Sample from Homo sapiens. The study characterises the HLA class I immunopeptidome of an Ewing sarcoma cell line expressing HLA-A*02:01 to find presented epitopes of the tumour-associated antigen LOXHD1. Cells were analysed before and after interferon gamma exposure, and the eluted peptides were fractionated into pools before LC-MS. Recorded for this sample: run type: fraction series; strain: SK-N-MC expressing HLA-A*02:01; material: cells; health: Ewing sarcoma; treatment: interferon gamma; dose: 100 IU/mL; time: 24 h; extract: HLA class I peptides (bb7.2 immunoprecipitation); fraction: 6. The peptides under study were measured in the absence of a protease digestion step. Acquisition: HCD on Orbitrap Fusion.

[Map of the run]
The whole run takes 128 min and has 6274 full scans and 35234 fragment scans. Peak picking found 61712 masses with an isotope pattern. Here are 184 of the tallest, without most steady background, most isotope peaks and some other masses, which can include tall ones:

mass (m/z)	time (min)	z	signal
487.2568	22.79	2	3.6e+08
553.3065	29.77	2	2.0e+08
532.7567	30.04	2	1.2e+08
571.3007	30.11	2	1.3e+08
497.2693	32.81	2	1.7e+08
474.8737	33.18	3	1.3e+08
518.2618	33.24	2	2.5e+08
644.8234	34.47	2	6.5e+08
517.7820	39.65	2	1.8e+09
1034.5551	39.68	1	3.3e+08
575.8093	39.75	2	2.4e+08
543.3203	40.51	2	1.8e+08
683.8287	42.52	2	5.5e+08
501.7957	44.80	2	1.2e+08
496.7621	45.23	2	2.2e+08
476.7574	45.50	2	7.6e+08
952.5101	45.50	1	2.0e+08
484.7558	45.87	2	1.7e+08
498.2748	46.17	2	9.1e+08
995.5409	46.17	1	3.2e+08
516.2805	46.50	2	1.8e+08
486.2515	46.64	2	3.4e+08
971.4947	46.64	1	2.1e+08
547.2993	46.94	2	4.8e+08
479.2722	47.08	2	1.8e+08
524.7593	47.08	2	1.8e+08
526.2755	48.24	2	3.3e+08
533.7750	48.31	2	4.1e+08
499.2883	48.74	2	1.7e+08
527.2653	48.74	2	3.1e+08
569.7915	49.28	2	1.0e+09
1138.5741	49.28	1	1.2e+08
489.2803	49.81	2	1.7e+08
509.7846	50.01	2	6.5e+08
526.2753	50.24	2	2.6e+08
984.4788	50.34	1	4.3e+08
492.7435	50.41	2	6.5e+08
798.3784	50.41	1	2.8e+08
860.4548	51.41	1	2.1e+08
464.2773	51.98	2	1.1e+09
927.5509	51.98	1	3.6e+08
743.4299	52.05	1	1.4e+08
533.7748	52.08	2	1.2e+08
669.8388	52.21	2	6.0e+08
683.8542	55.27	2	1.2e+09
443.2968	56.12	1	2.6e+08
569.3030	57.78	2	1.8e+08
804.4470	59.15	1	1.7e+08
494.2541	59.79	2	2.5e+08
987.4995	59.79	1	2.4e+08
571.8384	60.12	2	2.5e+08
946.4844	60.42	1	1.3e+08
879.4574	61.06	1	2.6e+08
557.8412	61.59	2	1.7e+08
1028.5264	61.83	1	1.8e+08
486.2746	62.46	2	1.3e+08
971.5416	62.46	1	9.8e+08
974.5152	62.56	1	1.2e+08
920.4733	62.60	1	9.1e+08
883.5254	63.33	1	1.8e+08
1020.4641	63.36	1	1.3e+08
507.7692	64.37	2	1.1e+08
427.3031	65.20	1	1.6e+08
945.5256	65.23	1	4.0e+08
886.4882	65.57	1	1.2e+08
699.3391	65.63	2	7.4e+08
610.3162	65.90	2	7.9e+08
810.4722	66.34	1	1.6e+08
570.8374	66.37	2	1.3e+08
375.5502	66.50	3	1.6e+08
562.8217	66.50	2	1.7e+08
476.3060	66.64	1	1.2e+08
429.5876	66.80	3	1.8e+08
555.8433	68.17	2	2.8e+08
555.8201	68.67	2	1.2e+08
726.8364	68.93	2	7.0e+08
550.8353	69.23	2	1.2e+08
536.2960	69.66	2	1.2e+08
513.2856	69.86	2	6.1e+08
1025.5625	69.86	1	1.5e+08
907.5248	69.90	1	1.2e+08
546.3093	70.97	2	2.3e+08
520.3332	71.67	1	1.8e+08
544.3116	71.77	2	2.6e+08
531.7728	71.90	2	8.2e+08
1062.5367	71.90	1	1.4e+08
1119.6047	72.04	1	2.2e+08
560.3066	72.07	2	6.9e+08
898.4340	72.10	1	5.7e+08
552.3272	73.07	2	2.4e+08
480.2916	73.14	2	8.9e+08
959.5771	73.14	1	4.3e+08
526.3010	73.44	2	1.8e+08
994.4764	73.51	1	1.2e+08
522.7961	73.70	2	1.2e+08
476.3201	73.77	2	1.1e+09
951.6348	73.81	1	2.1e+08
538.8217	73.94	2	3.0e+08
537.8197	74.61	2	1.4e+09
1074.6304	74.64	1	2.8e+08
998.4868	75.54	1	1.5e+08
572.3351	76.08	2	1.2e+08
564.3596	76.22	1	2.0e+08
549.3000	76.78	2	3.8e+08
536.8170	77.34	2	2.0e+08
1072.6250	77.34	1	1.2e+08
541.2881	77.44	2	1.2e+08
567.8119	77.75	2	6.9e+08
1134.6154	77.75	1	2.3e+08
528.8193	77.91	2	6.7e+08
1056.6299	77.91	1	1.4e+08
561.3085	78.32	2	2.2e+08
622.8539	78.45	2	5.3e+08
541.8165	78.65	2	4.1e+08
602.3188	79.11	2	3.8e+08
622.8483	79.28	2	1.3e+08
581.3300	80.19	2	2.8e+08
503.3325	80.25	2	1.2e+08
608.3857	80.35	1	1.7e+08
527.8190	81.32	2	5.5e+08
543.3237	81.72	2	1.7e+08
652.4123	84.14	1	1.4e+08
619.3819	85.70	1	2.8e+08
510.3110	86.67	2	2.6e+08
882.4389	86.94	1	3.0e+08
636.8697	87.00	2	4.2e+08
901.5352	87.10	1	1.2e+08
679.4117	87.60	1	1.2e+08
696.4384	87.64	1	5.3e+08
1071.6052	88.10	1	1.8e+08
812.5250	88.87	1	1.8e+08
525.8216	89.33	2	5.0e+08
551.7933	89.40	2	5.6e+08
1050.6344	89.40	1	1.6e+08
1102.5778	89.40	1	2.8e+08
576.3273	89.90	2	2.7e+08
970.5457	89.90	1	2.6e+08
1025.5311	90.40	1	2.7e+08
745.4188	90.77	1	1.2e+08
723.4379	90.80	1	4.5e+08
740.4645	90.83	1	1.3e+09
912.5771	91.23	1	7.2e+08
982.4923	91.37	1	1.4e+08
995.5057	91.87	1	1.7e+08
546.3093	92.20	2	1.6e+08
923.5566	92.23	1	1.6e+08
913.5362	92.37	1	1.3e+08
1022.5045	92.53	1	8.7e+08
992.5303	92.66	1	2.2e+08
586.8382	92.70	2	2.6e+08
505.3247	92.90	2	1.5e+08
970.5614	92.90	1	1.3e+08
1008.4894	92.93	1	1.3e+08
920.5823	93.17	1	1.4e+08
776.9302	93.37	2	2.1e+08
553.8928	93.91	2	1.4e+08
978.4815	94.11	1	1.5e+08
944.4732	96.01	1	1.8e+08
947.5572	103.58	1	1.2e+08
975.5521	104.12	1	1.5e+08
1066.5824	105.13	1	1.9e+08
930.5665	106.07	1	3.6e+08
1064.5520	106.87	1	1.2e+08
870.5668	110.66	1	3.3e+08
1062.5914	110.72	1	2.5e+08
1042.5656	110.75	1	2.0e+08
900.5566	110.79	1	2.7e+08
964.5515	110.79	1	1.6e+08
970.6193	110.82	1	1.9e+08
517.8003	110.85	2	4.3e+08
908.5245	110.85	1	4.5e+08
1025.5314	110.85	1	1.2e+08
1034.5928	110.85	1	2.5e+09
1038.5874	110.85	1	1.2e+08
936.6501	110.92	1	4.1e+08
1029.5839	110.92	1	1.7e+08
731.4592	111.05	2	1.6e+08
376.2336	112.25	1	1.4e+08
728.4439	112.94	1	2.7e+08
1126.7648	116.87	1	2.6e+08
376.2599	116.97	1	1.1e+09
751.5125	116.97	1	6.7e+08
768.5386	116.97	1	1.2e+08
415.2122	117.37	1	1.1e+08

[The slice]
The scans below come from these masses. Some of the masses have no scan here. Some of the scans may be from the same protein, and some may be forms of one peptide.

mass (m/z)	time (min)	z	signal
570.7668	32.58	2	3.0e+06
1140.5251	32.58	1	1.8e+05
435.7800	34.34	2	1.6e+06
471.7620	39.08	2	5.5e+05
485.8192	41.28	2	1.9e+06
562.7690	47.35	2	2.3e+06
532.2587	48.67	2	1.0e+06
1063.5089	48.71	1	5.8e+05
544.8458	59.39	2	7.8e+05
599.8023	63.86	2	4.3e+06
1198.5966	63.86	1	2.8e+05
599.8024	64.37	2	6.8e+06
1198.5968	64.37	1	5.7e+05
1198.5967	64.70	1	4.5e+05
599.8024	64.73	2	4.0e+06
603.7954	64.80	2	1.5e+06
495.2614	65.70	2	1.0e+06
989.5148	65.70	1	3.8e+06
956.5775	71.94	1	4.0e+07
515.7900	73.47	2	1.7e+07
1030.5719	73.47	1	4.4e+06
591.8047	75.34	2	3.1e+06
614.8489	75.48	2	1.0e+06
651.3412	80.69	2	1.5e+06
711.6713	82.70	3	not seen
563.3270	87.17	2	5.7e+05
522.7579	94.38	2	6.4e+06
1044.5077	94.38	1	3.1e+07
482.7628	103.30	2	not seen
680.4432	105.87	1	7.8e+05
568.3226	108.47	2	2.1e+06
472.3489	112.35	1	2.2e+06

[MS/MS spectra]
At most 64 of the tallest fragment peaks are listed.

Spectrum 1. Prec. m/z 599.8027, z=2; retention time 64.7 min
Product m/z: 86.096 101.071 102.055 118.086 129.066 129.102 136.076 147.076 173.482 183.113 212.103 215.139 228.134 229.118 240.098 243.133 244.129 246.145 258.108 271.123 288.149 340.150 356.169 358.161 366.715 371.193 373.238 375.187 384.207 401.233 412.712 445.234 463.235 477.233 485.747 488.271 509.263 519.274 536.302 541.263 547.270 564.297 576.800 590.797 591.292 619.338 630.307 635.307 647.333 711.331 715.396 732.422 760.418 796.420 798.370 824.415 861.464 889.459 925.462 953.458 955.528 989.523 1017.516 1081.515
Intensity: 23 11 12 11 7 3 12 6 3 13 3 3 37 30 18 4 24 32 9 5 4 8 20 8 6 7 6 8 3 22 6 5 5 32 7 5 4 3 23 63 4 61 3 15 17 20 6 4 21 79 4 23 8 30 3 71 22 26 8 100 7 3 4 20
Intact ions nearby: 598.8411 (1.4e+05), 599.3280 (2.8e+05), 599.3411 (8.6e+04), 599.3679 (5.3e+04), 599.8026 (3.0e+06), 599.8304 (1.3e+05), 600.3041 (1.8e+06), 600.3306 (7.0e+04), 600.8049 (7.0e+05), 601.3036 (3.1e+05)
Peptide call: RMLYM[Oxidation]IEQV - 99%
Source protein: Mitotic checkpoint serine/threonine-protein kinase BUB1 (BUB1, O43683)
Fragment ions: b7 953.458, b5 711.331, b6 824.415, b8^2+ 541.263, b4 564.297, y2-H2O 228.134, y2 246.145, b7^2+ 477.233, a6 796.420, y2-NH3 229.118, b7-CH4SO 889.459, a4 536.302, imm. L/I 86.096, b3 401.233, b5-CH4SO 647.333, b8 1081.515, b5^2+ 356.169, internal-EQ-H2O 240.098, prec-NH3^2+ 591.292, prec-H2O^2+ 590.797, imm. E 102.055, imm. Y 136.076, y1 118.086, imm. Q 101.071, internal-EQ 258.108, a7 925.462, b6-CH4SO 760.418, y3 375.187, y3-NH3 358.161, internal-IEQ 371.193, b6^2+ 412.712, a3 373.238, y4 488.271, b2-NH3 271.123, b2 288.149, internal-IE 243.133, b8-CH4SO 1017.516, b4-NH3 547.270, y5 635.307, internal-IE-CO 215.139, b3-NH3 384.207, y6 798.370

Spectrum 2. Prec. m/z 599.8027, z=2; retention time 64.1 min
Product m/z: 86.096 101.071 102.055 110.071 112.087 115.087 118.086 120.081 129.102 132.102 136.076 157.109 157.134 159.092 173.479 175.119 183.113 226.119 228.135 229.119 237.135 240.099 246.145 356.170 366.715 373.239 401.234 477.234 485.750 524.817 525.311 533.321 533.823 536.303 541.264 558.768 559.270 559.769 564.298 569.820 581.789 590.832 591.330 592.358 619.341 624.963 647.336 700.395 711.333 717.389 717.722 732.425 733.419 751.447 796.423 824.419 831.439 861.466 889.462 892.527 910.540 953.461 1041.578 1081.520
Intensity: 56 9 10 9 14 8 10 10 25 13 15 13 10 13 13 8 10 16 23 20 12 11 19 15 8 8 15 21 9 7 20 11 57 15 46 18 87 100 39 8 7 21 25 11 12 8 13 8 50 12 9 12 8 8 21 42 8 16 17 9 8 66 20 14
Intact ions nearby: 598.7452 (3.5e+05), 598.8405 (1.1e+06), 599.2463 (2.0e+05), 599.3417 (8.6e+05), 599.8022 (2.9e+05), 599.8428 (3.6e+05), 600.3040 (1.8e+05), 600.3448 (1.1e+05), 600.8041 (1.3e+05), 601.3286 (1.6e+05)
The same precursor as scan 1. The peaks in common include that scan's b5^2+, b6, b7, b7^2+, b8, b8^2+, y1 and y2.
Peptide call: RMLYM[Oxidation]IEQV - 99%
Source protein: Mitotic checkpoint serine/threonine-protein kinase BUB1 (BUB1, O43683)
Fragment ions: b7 953.461, imm. L/I 86.096, b5 711.333, b8^2+ 541.264, b6 824.419, b4 564.298, y2-H2O 228.135, b7^2+ 477.234, a6 796.423, y2-NH3 229.119, y2 246.145, b7-CH4SO 889.462, b5^2+ 356.170, a4 536.303, imm. Y 136.076, b3 401.234, b8 1081.520, imm. R-NH3 112.087, b5-CH4SO 647.336, imm. E 102.055, y1 118.086, imm. Q 101.071, a3 373.239

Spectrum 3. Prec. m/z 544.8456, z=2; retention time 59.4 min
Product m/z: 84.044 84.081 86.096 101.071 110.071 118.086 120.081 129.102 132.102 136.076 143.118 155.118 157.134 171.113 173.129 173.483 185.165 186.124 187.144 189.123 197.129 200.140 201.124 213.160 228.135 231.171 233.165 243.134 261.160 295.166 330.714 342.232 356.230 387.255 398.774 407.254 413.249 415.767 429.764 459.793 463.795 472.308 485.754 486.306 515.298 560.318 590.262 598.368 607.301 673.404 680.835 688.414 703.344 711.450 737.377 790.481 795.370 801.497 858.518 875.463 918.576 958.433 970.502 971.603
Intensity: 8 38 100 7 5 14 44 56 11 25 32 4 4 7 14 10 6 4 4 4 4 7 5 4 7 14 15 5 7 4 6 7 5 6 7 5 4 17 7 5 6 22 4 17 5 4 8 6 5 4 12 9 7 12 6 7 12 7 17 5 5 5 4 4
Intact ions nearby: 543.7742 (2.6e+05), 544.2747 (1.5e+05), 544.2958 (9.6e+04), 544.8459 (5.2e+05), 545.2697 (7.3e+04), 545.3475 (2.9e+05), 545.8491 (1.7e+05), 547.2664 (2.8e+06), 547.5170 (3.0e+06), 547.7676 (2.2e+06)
Peptide call: GLKGKNIFLV - 99%
Source protein: Leucine--tRNA ligase, cytoplasmic (LARS1, Q9P2J5)
Fragment ions: imm. L/I 86.096, imm. F 120.081, imm. K-NH3 84.081, a2 143.118, b8 858.518, b9^2+ 486.306, internal-IF-CO 233.165, y2 231.171, y1 118.086, b7 711.450, internal-NI 228.135, internal-IF 261.160, internal-NI-CO 200.140, b2 171.113, b8^2+ 429.764, y7 790.481, b6 598.368, y8 918.576, b4 356.230, y8^2+ 459.793, internal-KG 186.124, internal-GKNI 413.249, y2-H2O 213.160, b9 971.603

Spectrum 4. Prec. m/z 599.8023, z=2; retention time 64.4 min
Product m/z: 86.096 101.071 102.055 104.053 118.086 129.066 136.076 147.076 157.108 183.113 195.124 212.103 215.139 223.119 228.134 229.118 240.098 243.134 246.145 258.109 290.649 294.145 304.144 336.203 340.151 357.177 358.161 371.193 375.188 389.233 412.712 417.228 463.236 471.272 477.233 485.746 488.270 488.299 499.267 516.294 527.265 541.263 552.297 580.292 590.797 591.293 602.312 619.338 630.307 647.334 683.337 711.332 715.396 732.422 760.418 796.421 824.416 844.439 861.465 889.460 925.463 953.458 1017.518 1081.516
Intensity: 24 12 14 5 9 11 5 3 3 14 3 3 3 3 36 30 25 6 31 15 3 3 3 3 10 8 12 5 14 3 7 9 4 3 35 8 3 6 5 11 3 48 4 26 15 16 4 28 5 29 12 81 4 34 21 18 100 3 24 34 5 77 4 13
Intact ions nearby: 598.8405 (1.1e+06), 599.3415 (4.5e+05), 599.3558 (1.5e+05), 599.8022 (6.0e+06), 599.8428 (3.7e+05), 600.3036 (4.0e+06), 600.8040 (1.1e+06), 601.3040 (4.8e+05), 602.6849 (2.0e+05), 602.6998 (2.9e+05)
The same precursor as scan 1 and at about the same time. A modification may sit on another residue here, which would move the fragments between the two sites. The peaks in common include scan 1's b7, b7^2+, b8, b8^2+, y1, y2, y3 and y4.
Peptide call: RM[Oxidation]LYMIEQV - 99%
Source protein: Mitotic checkpoint serine/threonine-protein kinase BUB1 (BUB1, O43683)
Fragment ions: b6 824.416, b5 711.332, b7 953.458, b8^2+ 541.263, y2-H2O 228.134, b7^2+ 477.233, b7-CH4SO 889.460, y2 246.145, y2-NH3 229.118, b5-CH4SO 647.334, b4 580.292, internal-EQ-H2O 240.098, imm. L/I 86.096, b6-CH4SO 760.418, a6 796.421, prec-NH3^2+ 591.293, internal-EQ 258.109, prec-H2O^2+ 590.797, imm. E 102.055, y3 375.188, b8 1081.516, imm. Q 101.071, a5 683.337, y3-NH3 358.161, b4-CH4SO 516.294, y1 118.086, b3 417.228, y3-H2O 357.177, b6^2+ 412.712, internal-IE 243.134, imm. Y 136.076, imm. M 104.053, a7 925.463, internal-IEQ 371.193, b8-CH4SO 1017.518, a4 552.297, y4 488.270, internal-IE-CO 215.139, b2 304.144, a3 389.233, b4^2+ 290.649

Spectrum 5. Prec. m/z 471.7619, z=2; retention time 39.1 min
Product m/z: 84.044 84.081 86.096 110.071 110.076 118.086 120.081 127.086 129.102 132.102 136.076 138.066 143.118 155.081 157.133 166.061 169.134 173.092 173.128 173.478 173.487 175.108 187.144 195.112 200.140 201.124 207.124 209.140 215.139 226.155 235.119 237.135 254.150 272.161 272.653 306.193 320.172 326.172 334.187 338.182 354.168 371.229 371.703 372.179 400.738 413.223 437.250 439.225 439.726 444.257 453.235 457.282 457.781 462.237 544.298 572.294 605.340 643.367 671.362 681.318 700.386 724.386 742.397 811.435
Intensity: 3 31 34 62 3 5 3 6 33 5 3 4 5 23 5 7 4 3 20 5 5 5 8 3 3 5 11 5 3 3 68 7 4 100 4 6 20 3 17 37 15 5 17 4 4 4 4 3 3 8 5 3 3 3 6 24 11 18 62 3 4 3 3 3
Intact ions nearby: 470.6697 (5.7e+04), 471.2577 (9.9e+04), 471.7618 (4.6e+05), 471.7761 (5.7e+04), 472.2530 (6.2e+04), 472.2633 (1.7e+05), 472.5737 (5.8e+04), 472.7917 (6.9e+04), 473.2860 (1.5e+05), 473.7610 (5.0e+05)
Peptide call: SLHPHVPGV - 99%
Source protein: Plectin (PLEC, Q15149)
Fragment ions: y3 272.161, internal-HP 235.119, b6 671.362, imm. H 110.071, b3 338.182, imm. L/I 86.096, b5 572.294, internal-PG 155.081, b3-H2O 320.172, a2 173.128, a6 643.367, y7^2+ 371.703, internal-PHV 334.187, y6 605.340, internal-HP-CO 207.124, internal-HV 237.135, internal-PG-CO 127.086, a5 544.298, y4 371.229, y1 118.086, internal-HV-CO 209.140, b2 201.124, y2 175.108, b8^2+ 413.223, internal-HPH 372.179, y3-H2O 254.150, y7 742.397

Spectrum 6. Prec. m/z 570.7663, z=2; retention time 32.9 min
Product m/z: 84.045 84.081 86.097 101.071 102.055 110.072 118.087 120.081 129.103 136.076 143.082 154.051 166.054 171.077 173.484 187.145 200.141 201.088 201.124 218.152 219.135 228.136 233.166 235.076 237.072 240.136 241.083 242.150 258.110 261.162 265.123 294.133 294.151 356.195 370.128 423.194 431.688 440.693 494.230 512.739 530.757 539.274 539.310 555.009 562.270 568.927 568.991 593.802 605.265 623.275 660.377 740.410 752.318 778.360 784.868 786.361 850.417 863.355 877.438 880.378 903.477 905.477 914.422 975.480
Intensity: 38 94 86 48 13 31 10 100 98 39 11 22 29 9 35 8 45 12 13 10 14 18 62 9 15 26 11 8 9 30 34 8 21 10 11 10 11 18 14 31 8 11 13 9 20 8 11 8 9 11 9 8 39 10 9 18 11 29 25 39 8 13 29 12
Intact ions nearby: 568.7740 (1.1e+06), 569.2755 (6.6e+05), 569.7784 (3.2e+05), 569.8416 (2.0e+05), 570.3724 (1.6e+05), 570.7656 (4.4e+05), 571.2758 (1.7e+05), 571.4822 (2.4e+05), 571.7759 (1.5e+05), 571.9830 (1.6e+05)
Peptide call: FLQEEAEKM[Oxidation] - 99%
Source protein: Plectin (PLEC, Q15149)
Fragment ions: imm. F 120.081, imm. K-NH3 84.081, imm. L/I 86.097, a2 233.166, imm. Q 101.071, y7 880.378, y6 752.318, imm. E-H2O 84.045, b2 261.162, y7-NH3 863.355, y1 166.054, y2 294.151, y7^2+ 440.693, y4 494.230, imm. E 102.055, b8 975.480, y5 623.275, y7-H2O^2+ 431.688, y3 423.194, y5-H2O 605.265

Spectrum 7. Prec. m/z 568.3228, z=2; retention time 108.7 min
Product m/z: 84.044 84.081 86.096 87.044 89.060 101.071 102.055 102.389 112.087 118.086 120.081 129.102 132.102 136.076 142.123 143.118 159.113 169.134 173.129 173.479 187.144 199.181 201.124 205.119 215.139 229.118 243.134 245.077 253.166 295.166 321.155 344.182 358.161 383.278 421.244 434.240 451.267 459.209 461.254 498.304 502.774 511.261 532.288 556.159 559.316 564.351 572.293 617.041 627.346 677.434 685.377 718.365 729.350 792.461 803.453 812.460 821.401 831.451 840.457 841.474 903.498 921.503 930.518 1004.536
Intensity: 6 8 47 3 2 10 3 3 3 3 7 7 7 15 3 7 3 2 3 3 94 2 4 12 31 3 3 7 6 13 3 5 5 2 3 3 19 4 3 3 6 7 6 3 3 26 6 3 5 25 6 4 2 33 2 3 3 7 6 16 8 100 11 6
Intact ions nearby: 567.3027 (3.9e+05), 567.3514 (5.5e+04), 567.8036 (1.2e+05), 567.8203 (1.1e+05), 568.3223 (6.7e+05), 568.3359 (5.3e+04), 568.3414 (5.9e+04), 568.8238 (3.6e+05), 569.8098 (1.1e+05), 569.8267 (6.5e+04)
Peptide call: TLEDLIRYL - 99%
Source protein: Platelet-derived growth factor C (PDGFC, Q9NRA1)
Fragment ions: y7 921.503, a2 187.144, imm. L/I 86.096, y6 792.461, b2 215.139, y4 564.351, y5 677.434, y3 451.267, b7 841.474, imm. Y 136.076, y2 295.166, y7-H2O 903.498, y1 132.102, internal-ED 245.077, b8^2+ 502.774, imm. E-H2O 84.044, b5 572.293, b6 685.377, b8 1004.536, b3 344.182, internal-LED 358.161, internal-DL-CO 201.124, b4 459.209, prec-H2O^2+ 559.316, internal-DL 229.118, b7^2+ 421.244, y7^2+ 461.254, imm. E 102.055, y3-NH3 434.240, imm. R-NH3 112.087, internal-LE 243.134, internal-DLIR 498.304, internal-LIR 383.278

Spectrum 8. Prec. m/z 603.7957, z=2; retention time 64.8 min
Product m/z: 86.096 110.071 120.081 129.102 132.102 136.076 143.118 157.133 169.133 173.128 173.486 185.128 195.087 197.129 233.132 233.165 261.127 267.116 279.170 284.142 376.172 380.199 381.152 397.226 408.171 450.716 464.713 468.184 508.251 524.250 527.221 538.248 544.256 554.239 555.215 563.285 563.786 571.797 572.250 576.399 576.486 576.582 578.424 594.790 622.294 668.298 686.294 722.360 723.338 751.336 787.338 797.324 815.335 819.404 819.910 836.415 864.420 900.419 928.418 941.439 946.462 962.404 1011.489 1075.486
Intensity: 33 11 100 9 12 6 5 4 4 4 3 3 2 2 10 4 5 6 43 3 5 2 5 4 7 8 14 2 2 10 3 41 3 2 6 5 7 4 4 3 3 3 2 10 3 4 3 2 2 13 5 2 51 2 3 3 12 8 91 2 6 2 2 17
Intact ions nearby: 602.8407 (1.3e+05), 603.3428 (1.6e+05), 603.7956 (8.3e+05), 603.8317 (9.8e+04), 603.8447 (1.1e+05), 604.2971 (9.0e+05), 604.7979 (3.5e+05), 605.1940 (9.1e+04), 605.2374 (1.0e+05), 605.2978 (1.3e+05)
Peptide call: M[Oxidation]LSSHGGEIFL - 98%
Source protein: Integrator complex subunit 13 (INTS13, Q9NVM9)
Fragment ions: imm. F 120.081, b9 928.418, b8 815.335, y2 279.170, b10^2+ 538.248, imm. L/I 86.096, b10 1075.486, b9^2+ 464.713, b8-CH4SO 751.336, y1 132.102, b9-CH4SO 864.420, imm. H 110.071, a2 233.132, prec-H2O^2+ 594.790, a9 900.419, b8^2+ 408.171, y9 946.462, b2 261.127, a8 787.338, internal-HGGE 381.152, b5 572.250, prec-CH4SO^2+ 571.797, b7 686.294, b7-CH4SO 622.294, a5 544.256, b5-CH4SO 508.251, b2-CH4SO 197.129, b10-CH4SO 1011.489, internal-HG 195.087, b5-H2O 554.239, b8-H2O 797.324

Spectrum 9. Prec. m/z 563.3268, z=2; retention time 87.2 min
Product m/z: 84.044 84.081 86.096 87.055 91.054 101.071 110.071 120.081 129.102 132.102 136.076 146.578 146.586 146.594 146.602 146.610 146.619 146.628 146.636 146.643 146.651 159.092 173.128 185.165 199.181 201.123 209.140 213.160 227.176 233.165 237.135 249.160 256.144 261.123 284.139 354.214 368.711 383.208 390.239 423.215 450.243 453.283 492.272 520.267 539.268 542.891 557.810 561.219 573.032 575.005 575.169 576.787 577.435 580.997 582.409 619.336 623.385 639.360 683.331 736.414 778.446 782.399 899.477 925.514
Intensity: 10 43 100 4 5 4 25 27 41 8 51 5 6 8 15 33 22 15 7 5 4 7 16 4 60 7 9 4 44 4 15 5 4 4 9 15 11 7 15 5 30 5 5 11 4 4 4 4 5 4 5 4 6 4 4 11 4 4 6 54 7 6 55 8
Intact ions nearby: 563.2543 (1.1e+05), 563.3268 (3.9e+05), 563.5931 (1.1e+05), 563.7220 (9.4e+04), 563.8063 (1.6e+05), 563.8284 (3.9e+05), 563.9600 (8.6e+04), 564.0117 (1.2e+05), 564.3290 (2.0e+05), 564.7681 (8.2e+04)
Peptide call: LIYPWVHVV - 99%
Source protein: BLOC-2 complex member HPS3 (HPS3, Q969F9)
Fragment ions: imm. L/I 86.096, a2 199.181, y7 899.477, y6 736.414, imm. Y 136.076, b2 227.176, y7^2+ 450.243, imm. H 110.071, y3 354.214, b3 390.239, internal-VH 237.135, internal-PWVHV 619.336, internal-PWVH 520.267, y6^2+ 368.711, internal-VH-CO 209.140, internal-PW 284.139, internal-PWV 383.208, imm. W 159.092, internal-WVH 423.215, y4 453.283, y5 639.360, internal-YP 261.123, internal-PW-CO 256.144

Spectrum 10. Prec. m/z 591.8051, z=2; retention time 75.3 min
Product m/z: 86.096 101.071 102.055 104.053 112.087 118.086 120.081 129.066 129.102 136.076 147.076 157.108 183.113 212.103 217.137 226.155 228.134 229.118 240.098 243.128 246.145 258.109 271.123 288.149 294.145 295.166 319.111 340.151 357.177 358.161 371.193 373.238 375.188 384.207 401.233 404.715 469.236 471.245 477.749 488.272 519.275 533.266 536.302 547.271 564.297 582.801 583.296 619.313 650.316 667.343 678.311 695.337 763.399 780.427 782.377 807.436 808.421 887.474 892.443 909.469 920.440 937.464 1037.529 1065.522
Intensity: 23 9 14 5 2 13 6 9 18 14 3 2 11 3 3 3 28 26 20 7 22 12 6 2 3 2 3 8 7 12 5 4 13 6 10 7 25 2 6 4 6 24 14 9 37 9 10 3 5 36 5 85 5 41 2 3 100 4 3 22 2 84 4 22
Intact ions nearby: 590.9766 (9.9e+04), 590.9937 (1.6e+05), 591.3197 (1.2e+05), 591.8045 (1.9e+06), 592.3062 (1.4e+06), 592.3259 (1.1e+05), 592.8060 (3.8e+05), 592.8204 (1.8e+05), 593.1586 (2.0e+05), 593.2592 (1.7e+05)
Relative to scan 4, the neutral mass is about 15.99 Da lighter. Recurring here: scan 4's y1, y2, y3 and y4. Shifted by that mass: that scan's b2 to 288.149, b3 to 401.233, b4 to 564.297, b5 to 695.337, b6 to 808.421.
Peptide call: RMLYMIEQV - 99%
Source protein: Mitotic checkpoint serine/threonine-protein kinase BUB1 (BUB1, O43683)
Fragment ions: b6 808.421, b5 695.337, b7 937.464, a6 780.427, b4 564.297, a5 667.343, y2-H2O 228.134, y2-NH3 229.118, b7^2+ 469.236, b8^2+ 533.266, imm. L/I 86.096, y2 246.145, a7 909.469, b8 1065.522, internal-EQ-H2O 240.098, a4 536.302, imm. Y 136.076, imm. E 102.055, y3 375.188, y1 118.086, internal-EQ 258.109, y3-NH3 358.161, b3 401.233, prec-NH3^2+ 583.296, prec-H2O^2+ 582.801, imm. Q 101.071, b4-NH3 547.271, y3-H2O 357.177, b6^2+ 404.715, b2-NH3 271.123, b3-NH3 384.207, imm. M 104.053, internal-IEQ 371.193, b5-NH3 678.311, a8 1037.529, y4 488.272, a3 373.238, y5 619.313, b2 288.149, y4-NH3 471.245, y6 782.377, imm. R-NH3 112.087, b7-NH3 920.440

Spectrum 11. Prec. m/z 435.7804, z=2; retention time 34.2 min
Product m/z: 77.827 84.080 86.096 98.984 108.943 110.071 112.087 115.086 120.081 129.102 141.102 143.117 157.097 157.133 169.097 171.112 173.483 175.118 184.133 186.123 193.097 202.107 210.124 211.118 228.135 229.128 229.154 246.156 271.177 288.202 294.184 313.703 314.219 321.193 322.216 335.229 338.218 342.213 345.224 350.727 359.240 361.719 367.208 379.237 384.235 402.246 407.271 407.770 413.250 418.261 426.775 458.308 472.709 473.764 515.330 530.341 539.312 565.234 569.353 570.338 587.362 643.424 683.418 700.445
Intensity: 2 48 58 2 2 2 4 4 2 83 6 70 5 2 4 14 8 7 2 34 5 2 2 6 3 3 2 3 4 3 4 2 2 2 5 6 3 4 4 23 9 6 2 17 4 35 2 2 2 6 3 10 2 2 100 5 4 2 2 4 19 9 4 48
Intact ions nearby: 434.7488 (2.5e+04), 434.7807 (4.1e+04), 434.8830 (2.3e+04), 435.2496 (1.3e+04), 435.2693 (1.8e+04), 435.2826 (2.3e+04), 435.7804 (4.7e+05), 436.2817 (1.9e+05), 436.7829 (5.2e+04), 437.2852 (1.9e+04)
Peptide call: GLGKGVARL - 99%
Source protein: Plectin (PLEC, Q15149)
Fragment ions: y5 515.330, internal-GV-CO 129.102, a2 143.117, imm. L/I 86.096, y7 700.445, imm. K-NH3 84.080, internal-GK 186.123, y7^2+ 350.727, b2 171.112, y4 458.308, y3 359.240, y6 643.424, b8-NH3^2+ 361.719, y6^2+ 322.216, internal-GV 157.097, internal-GVAR 384.235, y7-NH3 683.418, y3-NH3 342.213, y2-NH3 271.177, imm. R-NH3 112.087, y2 288.202, b4-H2O 338.218, prec-H2O^2+ 426.775, b3 228.135, b5 413.250, y6-NH3^2+ 313.703, y8^2+ 407.271, b3-H2O 210.124

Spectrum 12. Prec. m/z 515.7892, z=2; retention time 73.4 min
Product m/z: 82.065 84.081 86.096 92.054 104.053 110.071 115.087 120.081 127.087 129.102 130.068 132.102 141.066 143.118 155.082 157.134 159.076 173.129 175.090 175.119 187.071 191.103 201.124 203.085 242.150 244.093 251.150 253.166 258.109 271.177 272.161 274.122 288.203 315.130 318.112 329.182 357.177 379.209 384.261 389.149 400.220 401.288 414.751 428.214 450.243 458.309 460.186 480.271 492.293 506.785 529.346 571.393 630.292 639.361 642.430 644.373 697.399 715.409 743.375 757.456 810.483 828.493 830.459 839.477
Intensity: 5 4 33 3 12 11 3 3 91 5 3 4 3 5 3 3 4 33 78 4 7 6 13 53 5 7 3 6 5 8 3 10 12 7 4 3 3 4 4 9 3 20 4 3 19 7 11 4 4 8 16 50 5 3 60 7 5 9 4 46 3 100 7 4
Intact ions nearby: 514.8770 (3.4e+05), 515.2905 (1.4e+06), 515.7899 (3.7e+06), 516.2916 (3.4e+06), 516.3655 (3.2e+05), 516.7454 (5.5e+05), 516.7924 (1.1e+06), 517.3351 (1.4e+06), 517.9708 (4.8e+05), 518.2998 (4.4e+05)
Peptide call: AMADAGILRL - 99%
Source protein: Leucine--tRNA ligase, cytoplasmic (LARS1, Q9P2J5)
Fragment ions: y8 828.493, a2 175.090, y6 642.430, b2 203.085, y5 571.393, y7 757.456, imm. L/I 86.096, y3 401.288, b9^2+ 450.243, y2 288.203, imm. M 104.053, b5 460.186, b3 274.122, b4 389.149, prec-H2O^2+ 506.785, y2-NH3 271.177, internal-AD 187.071, internal-DAG 244.093, internal-ADAG 315.130, b7 630.292, internal-AGI 242.150, internal-ADA 258.109, y9^2+ 480.271, y8^2+ 414.751, internal-MAD 318.112, y3-NH3 384.261, internal-AD-CO 159.076, y1 132.102, b8 743.375, y8-H2O 810.483, internal-DAGI 357.177

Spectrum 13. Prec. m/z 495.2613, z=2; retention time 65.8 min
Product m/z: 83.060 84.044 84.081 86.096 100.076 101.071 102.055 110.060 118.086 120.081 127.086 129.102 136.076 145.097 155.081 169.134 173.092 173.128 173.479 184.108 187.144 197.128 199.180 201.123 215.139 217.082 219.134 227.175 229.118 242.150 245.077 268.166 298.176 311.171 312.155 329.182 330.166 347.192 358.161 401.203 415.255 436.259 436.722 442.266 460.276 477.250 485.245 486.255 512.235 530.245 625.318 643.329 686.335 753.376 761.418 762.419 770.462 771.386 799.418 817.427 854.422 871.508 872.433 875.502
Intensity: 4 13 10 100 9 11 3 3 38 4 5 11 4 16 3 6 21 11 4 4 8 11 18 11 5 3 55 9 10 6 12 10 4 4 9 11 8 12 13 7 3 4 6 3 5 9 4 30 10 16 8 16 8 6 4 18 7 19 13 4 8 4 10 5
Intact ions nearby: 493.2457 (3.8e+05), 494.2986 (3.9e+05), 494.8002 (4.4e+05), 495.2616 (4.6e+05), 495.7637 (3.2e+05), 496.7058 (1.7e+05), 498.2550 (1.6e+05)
Peptide call: ATLDEIQTV - 99%
Source protein: Histone deacetylase 5 (HDAC5, Q9UQL6)
Fragment ions: imm. L/I 86.096, y2 219.134, y1 118.086, prec-H2O^2+ 486.255, b2 173.092, b7 771.386, b6 643.329, a2 145.097, b5 530.245, imm. E-H2O 84.044, internal-LDE 358.161, y7-H2O 799.418, internal-DE 245.077, y3 347.192, y2-H2O 201.123, internal-TL-H2O 197.128, y3-H2O 329.182, imm. Q 101.071, internal-LD 229.118, b3-H2O 268.166, b5-H2O 512.235, b8 872.433, y1-H2O 100.076, internal-TL-CO 187.144, b6-H2O 625.318, y3-NH3 330.166, y6-H2O 686.335, b8-H2O 854.422, b4 401.203, b7-H2O 753.376, internal-IQ 242.150, y4 460.276, internal-TL 215.139, y7 817.427, internal-DE-CO 217.082, imm. E 102.055, y4-H2O 442.266, b2-H2O 155.081

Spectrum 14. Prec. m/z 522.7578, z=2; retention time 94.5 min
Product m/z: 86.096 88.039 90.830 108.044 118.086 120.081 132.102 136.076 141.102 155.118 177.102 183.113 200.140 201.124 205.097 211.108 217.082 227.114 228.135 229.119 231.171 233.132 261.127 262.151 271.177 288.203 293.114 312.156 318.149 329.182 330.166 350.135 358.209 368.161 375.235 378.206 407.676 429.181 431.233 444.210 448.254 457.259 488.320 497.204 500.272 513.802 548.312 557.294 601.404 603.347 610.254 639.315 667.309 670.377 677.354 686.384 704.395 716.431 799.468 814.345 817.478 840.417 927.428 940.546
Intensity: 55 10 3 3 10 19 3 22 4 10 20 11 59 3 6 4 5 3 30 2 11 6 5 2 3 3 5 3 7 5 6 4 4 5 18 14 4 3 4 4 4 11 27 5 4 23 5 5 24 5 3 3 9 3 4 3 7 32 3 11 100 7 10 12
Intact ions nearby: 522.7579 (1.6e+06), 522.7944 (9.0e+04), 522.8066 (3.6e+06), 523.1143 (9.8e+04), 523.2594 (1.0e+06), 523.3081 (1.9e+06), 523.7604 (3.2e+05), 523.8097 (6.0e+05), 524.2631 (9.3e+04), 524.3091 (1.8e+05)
Peptide call: GFYEGIM[Oxidation]LV - 99%
Source protein: Leucine--tRNA ligase, cytoplasmic (LARS1, Q9P2J5)
Fragment ions: imm. L/I 86.096, imm. Y 136.076, a2 177.102, imm. F 120.081, y3 378.206, b7 814.345, y2 231.171, y1 118.086, b8 927.428, b6 667.309, internal-GIM[Oxidation] 318.149, y7 840.417, b2 205.097, y5 548.312, b4 497.204, b3 368.161, y6 677.354, internal-YEG 350.135, internal-GIM[Oxidation]L 431.233, a6 639.315
Probably mixed in: NLTDLISRL [z=2] - y1 132.102, b2 228.135, y2 288.203, b3 329.182, y3 375.235, b4 444.210, y4 488.320, b5 557.294, y5 601.404, b6 670.377, y6 716.431, y7 817.478

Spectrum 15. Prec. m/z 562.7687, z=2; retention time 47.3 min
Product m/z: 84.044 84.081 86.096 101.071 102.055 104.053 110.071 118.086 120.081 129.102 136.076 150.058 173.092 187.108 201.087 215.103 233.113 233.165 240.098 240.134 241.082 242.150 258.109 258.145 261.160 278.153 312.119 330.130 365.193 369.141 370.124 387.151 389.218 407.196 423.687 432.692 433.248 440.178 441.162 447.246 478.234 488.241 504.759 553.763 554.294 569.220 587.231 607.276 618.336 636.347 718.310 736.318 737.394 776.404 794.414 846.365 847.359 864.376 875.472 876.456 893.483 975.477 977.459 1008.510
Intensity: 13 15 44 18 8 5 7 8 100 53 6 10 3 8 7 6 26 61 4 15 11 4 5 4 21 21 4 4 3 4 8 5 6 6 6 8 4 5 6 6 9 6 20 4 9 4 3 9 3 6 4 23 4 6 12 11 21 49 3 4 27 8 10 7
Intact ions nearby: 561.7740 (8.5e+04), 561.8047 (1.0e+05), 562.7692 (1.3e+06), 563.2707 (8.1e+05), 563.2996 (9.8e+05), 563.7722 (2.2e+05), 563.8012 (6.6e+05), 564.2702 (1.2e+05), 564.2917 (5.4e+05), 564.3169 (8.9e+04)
Relative to scan 6, the neutral mass is about 16.00 Da lighter. Recurring here: that scan's b2 and b8. Shifted by that mass: scan 6's y1 to 150.058, y2 to 278.153, y3 to 407.196, y4 to 478.234, y5 to 607.276.
Peptide call: FLQEEAEKM - 99%
Source protein: Plectin (PLEC, Q15149)
Fragment ions: imm. F 120.081, a2 233.165, y7 864.376, imm. L/I 86.096, y6 736.318, y2 278.153, b2 261.160, imm. Q 101.071, imm. K-NH3 84.081, internal-EK-H2O 240.134, imm. E-H2O 84.044, y7-H2O 846.365, y1 150.058, y8 977.459, y5 607.276, y4 478.234, imm. E 102.055, y7^2+ 432.692, b8 975.477, internal-EA 201.087, b3 389.218, y7-H2O^2+ 423.687, b8^2+ 488.241, y3 407.196, internal-QEE 387.151, internal-QE 258.109, imm. M 104.053, internal-LQ 242.150, internal-QE-H2O 240.098, internal-QEE-H2O 369.141, internal-EK 258.145, internal-EEA-H2O 312.119, prec-H2O^2+ 553.763, y6-H2O 718.310, internal-EEA 330.130, internal-EA-CO 173.092

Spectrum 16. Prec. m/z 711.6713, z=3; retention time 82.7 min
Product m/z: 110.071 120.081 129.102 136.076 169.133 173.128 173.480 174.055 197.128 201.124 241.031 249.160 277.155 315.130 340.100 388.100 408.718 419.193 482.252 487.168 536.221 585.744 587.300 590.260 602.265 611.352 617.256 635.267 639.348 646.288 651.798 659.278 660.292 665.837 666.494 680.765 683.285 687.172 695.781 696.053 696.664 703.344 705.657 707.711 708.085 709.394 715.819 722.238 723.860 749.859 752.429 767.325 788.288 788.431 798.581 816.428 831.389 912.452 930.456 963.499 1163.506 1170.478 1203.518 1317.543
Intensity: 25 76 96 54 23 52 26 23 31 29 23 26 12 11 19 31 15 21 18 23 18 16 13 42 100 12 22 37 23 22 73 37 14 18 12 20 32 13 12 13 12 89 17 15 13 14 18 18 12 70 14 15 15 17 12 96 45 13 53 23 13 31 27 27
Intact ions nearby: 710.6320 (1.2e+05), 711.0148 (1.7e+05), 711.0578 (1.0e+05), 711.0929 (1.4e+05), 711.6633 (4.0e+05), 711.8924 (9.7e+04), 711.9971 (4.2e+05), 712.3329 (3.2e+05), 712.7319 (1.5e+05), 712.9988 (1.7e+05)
Peptide call: not identified

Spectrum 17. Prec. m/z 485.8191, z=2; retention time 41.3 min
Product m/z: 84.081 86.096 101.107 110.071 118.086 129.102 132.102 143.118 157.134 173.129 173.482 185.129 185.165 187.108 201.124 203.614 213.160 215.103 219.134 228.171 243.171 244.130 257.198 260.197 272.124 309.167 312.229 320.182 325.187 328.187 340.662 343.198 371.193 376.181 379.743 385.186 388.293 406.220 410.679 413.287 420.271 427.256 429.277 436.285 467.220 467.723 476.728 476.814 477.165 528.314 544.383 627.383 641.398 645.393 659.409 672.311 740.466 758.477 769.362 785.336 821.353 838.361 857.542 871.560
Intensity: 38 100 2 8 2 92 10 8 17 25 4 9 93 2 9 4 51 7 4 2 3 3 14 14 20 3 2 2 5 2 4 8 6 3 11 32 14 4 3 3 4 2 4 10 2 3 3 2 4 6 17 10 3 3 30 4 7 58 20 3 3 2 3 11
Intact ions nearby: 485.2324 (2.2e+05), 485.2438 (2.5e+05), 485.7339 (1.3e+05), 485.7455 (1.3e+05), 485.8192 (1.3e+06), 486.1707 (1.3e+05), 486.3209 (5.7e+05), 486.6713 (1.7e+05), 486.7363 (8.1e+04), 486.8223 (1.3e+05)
Peptide call: VLVDGVKKL - 99%
Source protein: DIS3-like exonuclease 2 (DIS3L2, Q8IYB7)
Fragment ions: imm. L/I 86.096, a2 185.165, y7 758.477, b2 213.160, imm. K-NH3 84.081, y6 659.409, internal-VDG 272.124, y5 544.383, y2 260.197, y3 388.293, internal-KK 257.198, y8 871.560, y7^2+ 379.743, y8^2+ 436.285, y1 132.102, y7-H2O 740.466, internal-VD 215.103, internal-VDGV 371.193, b8^2+ 420.271, y2-NH3 243.171, y6-H2O 641.398, internal-GVKK 413.287, internal-VK 228.171, internal-LVD 328.187, imm. K 101.107, prec-H2O^2+ 476.814, b4 427.256, internal-VD-CO 187.108, b3 312.229
Probably mixed in: ALSSSGM[Oxidation]TSI [z=2] - b2 185.129, y2 219.134, y3 320.182, y4 467.220, y8 785.336, b9 838.361

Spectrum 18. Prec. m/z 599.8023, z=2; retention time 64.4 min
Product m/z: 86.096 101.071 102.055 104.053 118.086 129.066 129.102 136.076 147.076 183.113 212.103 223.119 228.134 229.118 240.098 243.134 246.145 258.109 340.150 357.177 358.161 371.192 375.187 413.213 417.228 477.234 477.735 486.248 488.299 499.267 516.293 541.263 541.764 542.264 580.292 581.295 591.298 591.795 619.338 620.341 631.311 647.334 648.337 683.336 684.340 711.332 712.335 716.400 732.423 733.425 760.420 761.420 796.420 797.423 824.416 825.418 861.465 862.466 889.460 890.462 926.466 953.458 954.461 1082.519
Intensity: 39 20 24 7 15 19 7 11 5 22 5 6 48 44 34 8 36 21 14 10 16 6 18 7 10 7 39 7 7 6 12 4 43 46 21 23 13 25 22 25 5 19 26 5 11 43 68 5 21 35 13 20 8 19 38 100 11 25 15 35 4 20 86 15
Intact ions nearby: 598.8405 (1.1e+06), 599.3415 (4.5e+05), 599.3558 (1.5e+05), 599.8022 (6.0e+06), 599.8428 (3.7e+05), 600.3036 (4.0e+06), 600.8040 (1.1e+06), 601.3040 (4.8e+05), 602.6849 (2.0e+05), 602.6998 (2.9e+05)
Same precursor as scan 4 and at about the same time. Shared peaks include that scan's b5, b6, b7, b7^2+, b8^2+, y1, y2 and y3.
Peptide call: RM[Oxidation]LYMIEQV - 99%
Source protein: Mitotic checkpoint serine/threonine-protein kinase BUB1 (BUB1, O43683)
Fragment ions: y2-H2O 228.134, y2-NH3 229.118, b5 711.332, imm. L/I 86.096, b6 824.416, y2 246.145, imm. E 102.055, b4 580.292, b7 953.458, imm. Q 101.071, b5-CH4SO 647.334, y3 375.187, y3-NH3 358.161, b7-CH4SO 889.460, y1 118.086, b6-CH4SO 760.420, b4-CH4SO 516.293, imm. Y 136.076, b3 417.228, y3-H2O 357.177, a6 796.420, b7^2+ 477.234, imm. M 104.053, internal-IEQ 371.192, a5 683.336, b8^2+ 541.263

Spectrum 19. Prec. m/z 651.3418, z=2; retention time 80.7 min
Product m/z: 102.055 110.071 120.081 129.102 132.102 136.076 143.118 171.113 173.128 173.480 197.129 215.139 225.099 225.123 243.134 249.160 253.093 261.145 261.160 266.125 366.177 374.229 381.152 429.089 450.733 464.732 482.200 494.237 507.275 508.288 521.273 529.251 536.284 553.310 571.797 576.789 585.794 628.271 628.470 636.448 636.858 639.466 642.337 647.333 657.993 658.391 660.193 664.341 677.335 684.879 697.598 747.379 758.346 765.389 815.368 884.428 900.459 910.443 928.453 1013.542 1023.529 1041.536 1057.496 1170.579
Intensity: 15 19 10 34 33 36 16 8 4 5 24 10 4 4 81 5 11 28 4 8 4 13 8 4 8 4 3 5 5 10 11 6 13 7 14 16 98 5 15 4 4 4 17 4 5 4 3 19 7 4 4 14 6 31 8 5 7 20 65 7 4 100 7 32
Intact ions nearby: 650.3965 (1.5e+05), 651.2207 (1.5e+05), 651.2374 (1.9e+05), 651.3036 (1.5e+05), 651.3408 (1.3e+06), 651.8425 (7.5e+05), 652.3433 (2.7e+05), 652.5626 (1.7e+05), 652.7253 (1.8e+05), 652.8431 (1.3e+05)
Peptide call: GLIDHQTYLEL - 99%
Source protein: Plectin (PLEC, Q15149)
Fragment ions: b9 1041.536, b10^2+ 585.794, y2-H2O 243.134, b8 928.453, imm. Y 136.076, y1 132.102, b10 1170.579, b7 765.389, y2 261.145, b8-H2O 910.443, imm. H 110.071, b6 664.341, prec-H2O^2+ 642.337, a2 143.118, b10-H2O^2+ 576.789, imm. E 102.055, b7-H2O 747.379, b5 536.284, y3 374.229, internal-DH 253.093, b9^2+ 521.273, a5 508.288, internal-HQ 266.125, b2 171.113, internal-DHQ 381.152, a9 1013.542, a8 900.459, internal-IDHQ 494.237, internal-DH-CO 225.099, internal-IDH 366.177, b9-H2O 1023.529, b8^2+ 464.732, internal-DHQT 482.200

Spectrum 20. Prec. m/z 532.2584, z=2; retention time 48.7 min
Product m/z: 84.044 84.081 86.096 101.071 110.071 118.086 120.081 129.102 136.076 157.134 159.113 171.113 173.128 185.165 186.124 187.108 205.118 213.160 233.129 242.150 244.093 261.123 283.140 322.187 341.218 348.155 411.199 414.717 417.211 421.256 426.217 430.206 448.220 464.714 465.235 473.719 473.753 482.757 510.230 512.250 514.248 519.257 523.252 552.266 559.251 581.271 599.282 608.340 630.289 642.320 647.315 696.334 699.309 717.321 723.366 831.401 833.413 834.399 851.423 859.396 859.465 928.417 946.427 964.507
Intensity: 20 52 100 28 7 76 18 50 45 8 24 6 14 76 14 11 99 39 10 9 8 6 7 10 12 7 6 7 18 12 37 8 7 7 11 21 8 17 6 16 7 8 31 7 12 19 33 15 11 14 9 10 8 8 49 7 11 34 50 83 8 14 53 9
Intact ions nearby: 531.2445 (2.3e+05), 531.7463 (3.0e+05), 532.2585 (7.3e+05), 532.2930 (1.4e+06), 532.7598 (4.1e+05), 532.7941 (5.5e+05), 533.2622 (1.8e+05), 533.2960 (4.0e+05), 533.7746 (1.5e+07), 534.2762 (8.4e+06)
Peptide call: KGYYSPYSV - 99%
Source protein: Plectin (PLEC, Q15149)
Fragment ions: y2 205.118, b7 859.396, y1 118.086, b8 946.427, imm. K-NH3 84.081, imm. Y 136.076, b5 599.282, prec-H2O^2+ 523.252, b8^2+ 473.719, b5-H2O 581.271, b4 512.250, b8-H2O 928.417, b2 186.124, y2-H2O 187.108, y4 465.235, b6 696.334, b7^2+ 430.206, b8-H2O^2+ 464.714, y5 552.266, internal-YSP 348.155, a7 831.401
Probably mixed in: VLQDGKFASV [z=2] - b2 213.160, b3 341.218, y6 608.340, y7 723.366, y8 851.423, b8 859.465, y9 964.507

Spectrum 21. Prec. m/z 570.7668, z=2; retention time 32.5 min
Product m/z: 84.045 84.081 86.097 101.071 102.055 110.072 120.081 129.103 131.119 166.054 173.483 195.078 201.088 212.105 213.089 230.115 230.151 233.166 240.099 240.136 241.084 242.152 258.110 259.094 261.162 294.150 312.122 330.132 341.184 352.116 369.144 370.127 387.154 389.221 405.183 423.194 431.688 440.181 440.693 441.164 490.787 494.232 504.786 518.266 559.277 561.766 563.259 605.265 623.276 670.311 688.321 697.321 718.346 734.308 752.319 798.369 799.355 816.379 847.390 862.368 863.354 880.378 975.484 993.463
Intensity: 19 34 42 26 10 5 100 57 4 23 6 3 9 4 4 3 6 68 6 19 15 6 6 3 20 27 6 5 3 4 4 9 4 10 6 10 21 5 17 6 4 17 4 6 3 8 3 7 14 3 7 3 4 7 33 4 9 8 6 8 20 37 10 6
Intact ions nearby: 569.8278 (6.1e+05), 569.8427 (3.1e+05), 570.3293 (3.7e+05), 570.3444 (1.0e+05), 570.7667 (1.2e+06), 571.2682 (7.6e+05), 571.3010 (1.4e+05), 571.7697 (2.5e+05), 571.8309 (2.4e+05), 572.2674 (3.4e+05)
Same precursor as scan 6 and at about the same time. Shared peaks include scan 6's y1, y2, y3, y4, y5, y6, y7 and y7^2+.
Peptide call: FLQEEAEKM[Oxidation] - 99%
Source protein: Plectin (PLEC, Q15149)
Fragment ions: imm. F 120.081, a2 233.166, imm. L/I 86.097, y7 880.378, imm. K-NH3 84.081, y6 752.319, y2 294.150, imm. Q 101.071, y1 166.054, y7-H2O^2+ 431.688, b2 261.162, y7-NH3 863.354, imm. E-H2O 84.045, y4 494.232, y7^2+ 440.693, internal-EE-H2O 241.084, y5 623.276, b3 389.221, b8 975.484, imm. E 102.055, y3 423.194, internal-EA 201.088, prec-H2O^2+ 561.766, y7-H2O 862.368, y7-CH4SO 816.379, y6-H2O 734.308, y6-CH4SO 688.321, y5-H2O 605.265, internal-QE 258.110, y2-CH4SO 230.151, y3-H2O 405.183, b4 518.266, b7 847.390, internal-QE-H2O 240.099, internal-EEA-H2O 312.122, y8 993.463, internal-LQ 242.152, internal-EEA 330.132, internal-QEE-H2O 369.144, internal-QEE 387.154, b6 718.346, internal-QE-CO 230.115, y5-CH4SO 559.277, internal-EE 259.094

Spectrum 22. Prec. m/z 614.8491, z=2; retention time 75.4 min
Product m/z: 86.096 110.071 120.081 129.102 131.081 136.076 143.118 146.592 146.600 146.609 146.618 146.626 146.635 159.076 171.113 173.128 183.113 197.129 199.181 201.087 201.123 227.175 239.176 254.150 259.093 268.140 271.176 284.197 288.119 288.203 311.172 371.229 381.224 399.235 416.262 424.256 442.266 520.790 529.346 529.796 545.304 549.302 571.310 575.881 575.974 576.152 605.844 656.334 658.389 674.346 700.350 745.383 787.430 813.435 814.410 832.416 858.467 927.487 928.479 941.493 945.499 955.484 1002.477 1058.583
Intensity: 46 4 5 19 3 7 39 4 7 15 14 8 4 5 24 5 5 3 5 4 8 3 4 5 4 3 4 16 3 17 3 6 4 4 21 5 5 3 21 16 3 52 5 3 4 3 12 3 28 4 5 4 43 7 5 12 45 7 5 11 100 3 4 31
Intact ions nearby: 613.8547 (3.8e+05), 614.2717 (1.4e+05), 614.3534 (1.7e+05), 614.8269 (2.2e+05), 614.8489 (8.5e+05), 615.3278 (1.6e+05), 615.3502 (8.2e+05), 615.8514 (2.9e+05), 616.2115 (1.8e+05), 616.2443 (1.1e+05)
Peptide call: GILSAEELQRL - 99%
Source protein: Plectin (PLEC, Q15149)
Fragment ions: y8 945.499, b10^2+ 549.302, imm. L/I 86.096, y7 858.467, y6 787.430, a2 143.118, y9 1058.583, y5 658.389, b2 171.113, y3 416.262, y4 529.346, y2 288.203, y9^2+ 529.796, b3 284.197, prec-H2O^2+ 605.844, b9 941.493, internal-LS 201.123, y8-H2O 927.487, b8 813.435, b4 371.229, b7 700.350, internal-LS-H2O 183.113, internal-LS-CO 173.128, b6 571.310, internal-IL-CO 199.181, b5 442.266, internal-SA 159.076, y8-NH3 928.479, b5-H2O 424.256, internal-EE 259.093, y2-NH3 271.176, y3-NH3 399.235, internal-AE 201.087, y9-H2O^2+ 520.790, internal-IL 227.175, internal-SAE 288.119, internal-SA-CO 131.081

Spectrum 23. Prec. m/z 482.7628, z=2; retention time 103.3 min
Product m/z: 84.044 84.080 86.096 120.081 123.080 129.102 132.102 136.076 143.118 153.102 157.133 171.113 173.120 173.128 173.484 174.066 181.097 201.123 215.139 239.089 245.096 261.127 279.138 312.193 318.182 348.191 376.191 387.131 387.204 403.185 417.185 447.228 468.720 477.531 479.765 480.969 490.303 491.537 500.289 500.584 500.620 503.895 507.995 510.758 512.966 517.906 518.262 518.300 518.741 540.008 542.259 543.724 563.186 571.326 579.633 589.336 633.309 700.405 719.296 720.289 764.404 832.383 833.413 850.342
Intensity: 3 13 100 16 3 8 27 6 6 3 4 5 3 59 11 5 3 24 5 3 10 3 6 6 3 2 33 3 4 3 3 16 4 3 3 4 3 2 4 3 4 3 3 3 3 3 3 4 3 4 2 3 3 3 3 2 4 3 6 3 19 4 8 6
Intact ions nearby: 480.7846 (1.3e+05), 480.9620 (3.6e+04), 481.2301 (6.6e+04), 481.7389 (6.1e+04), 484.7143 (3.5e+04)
Peptide call: SIFGLAPM[Oxidation]L - 99%
Source protein: Alkaline phosphatase, tissue-nonspecific isozyme (ALPL, P05186)
Fragment ions: imm. L/I 86.096, a2 173.128, y3 376.191, y1 132.102, b2 201.123, y7 764.404, y4 447.228, imm. F 120.081, internal-PM[Oxidation] 245.096, y2 279.138, internal-GL-CO 143.118, y3-CH4SO 312.193, y2-CH4SO 215.139, internal-GL 171.113, b5 518.300, b5-H2O 500.289, b4-H2O 387.204, b6-H2O 571.326, y2-H2O 261.127, y7-CH4SO 700.405, internal-IFG 318.182, a5 490.303, b3 348.191, b6 589.336

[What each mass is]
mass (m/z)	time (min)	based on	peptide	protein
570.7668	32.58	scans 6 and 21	FLQEEAEKM[Oxidation]	PLEC
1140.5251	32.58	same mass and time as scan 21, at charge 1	FLQEEAEKM[Oxidation]	PLEC
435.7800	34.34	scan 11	GLGKGVARL	PLEC
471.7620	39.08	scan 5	SLHPHVPGV	PLEC
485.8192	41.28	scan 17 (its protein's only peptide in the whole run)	VLVDGVKKL	DIS3L2 (rests on one peptide)
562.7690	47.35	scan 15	FLQEEAEKM	PLEC
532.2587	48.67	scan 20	KGYYSPYSV	PLEC
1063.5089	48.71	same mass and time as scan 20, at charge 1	KGYYSPYSV	PLEC
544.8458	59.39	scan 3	GLKGKNIFLV	LARS1
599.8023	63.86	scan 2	RMLYM[Oxidation]IEQV	BUB1
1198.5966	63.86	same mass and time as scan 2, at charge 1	RMLYM[Oxidation]IEQV	BUB1
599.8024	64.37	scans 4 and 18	RM[Oxidation]LYMIEQV	BUB1
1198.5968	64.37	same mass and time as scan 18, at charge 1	RM[Oxidation]LYMIEQV	BUB1
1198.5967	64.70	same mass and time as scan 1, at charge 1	RMLYM[Oxidation]IEQV	BUB1
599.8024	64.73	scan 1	RMLYM[Oxidation]IEQV	BUB1
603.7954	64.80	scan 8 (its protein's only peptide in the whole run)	M[Oxidation]LSSHGGEIFL	INTS13 (rests on one peptide)
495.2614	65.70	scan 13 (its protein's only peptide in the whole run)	ATLDEIQTV	HDAC5 (rests on one peptide)
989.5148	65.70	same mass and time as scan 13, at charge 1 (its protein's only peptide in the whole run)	ATLDEIQTV	HDAC5 (rests on one peptide)
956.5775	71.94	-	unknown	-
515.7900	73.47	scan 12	AMADAGILRL	LARS1
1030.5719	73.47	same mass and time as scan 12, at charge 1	AMADAGILRL	LARS1
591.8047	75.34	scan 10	RMLYMIEQV	BUB1
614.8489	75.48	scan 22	GILSAEELQRL	PLEC
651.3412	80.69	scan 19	GLIDHQTYLEL	PLEC
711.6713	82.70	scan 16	unknown	-
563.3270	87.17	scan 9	LIYPWVHVV	HPS3
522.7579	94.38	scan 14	GFYEGIM[Oxidation]LV	LARS1
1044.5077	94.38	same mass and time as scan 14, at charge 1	GFYEGIM[Oxidation]LV	LARS1
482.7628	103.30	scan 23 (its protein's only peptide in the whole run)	SIFGLAPM[Oxidation]L	ALPL (rests on one peptide)
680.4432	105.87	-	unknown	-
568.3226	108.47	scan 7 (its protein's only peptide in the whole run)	TLEDLIRYL	PDGFC (rests on one peptide)
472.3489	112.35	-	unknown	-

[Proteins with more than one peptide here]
- Scans 3, 12 and 14: 3 peptides of Leucine--tRNA ligase, cytoplasmic (LARS1, Q9P2J5). These scans cover residues 281-290, 471-479 and 758-767 of its 1176 residues.
- Scans 5, 6, 11, 15, 19, 20, 21 and 22: 6 peptides of Plectin (PLEC, Q15149). These scans cover residues 35-43, 1172-1180, 2402-2410, 2799-2809, 4298-4308 and 4609-4617 of its 4684 residues.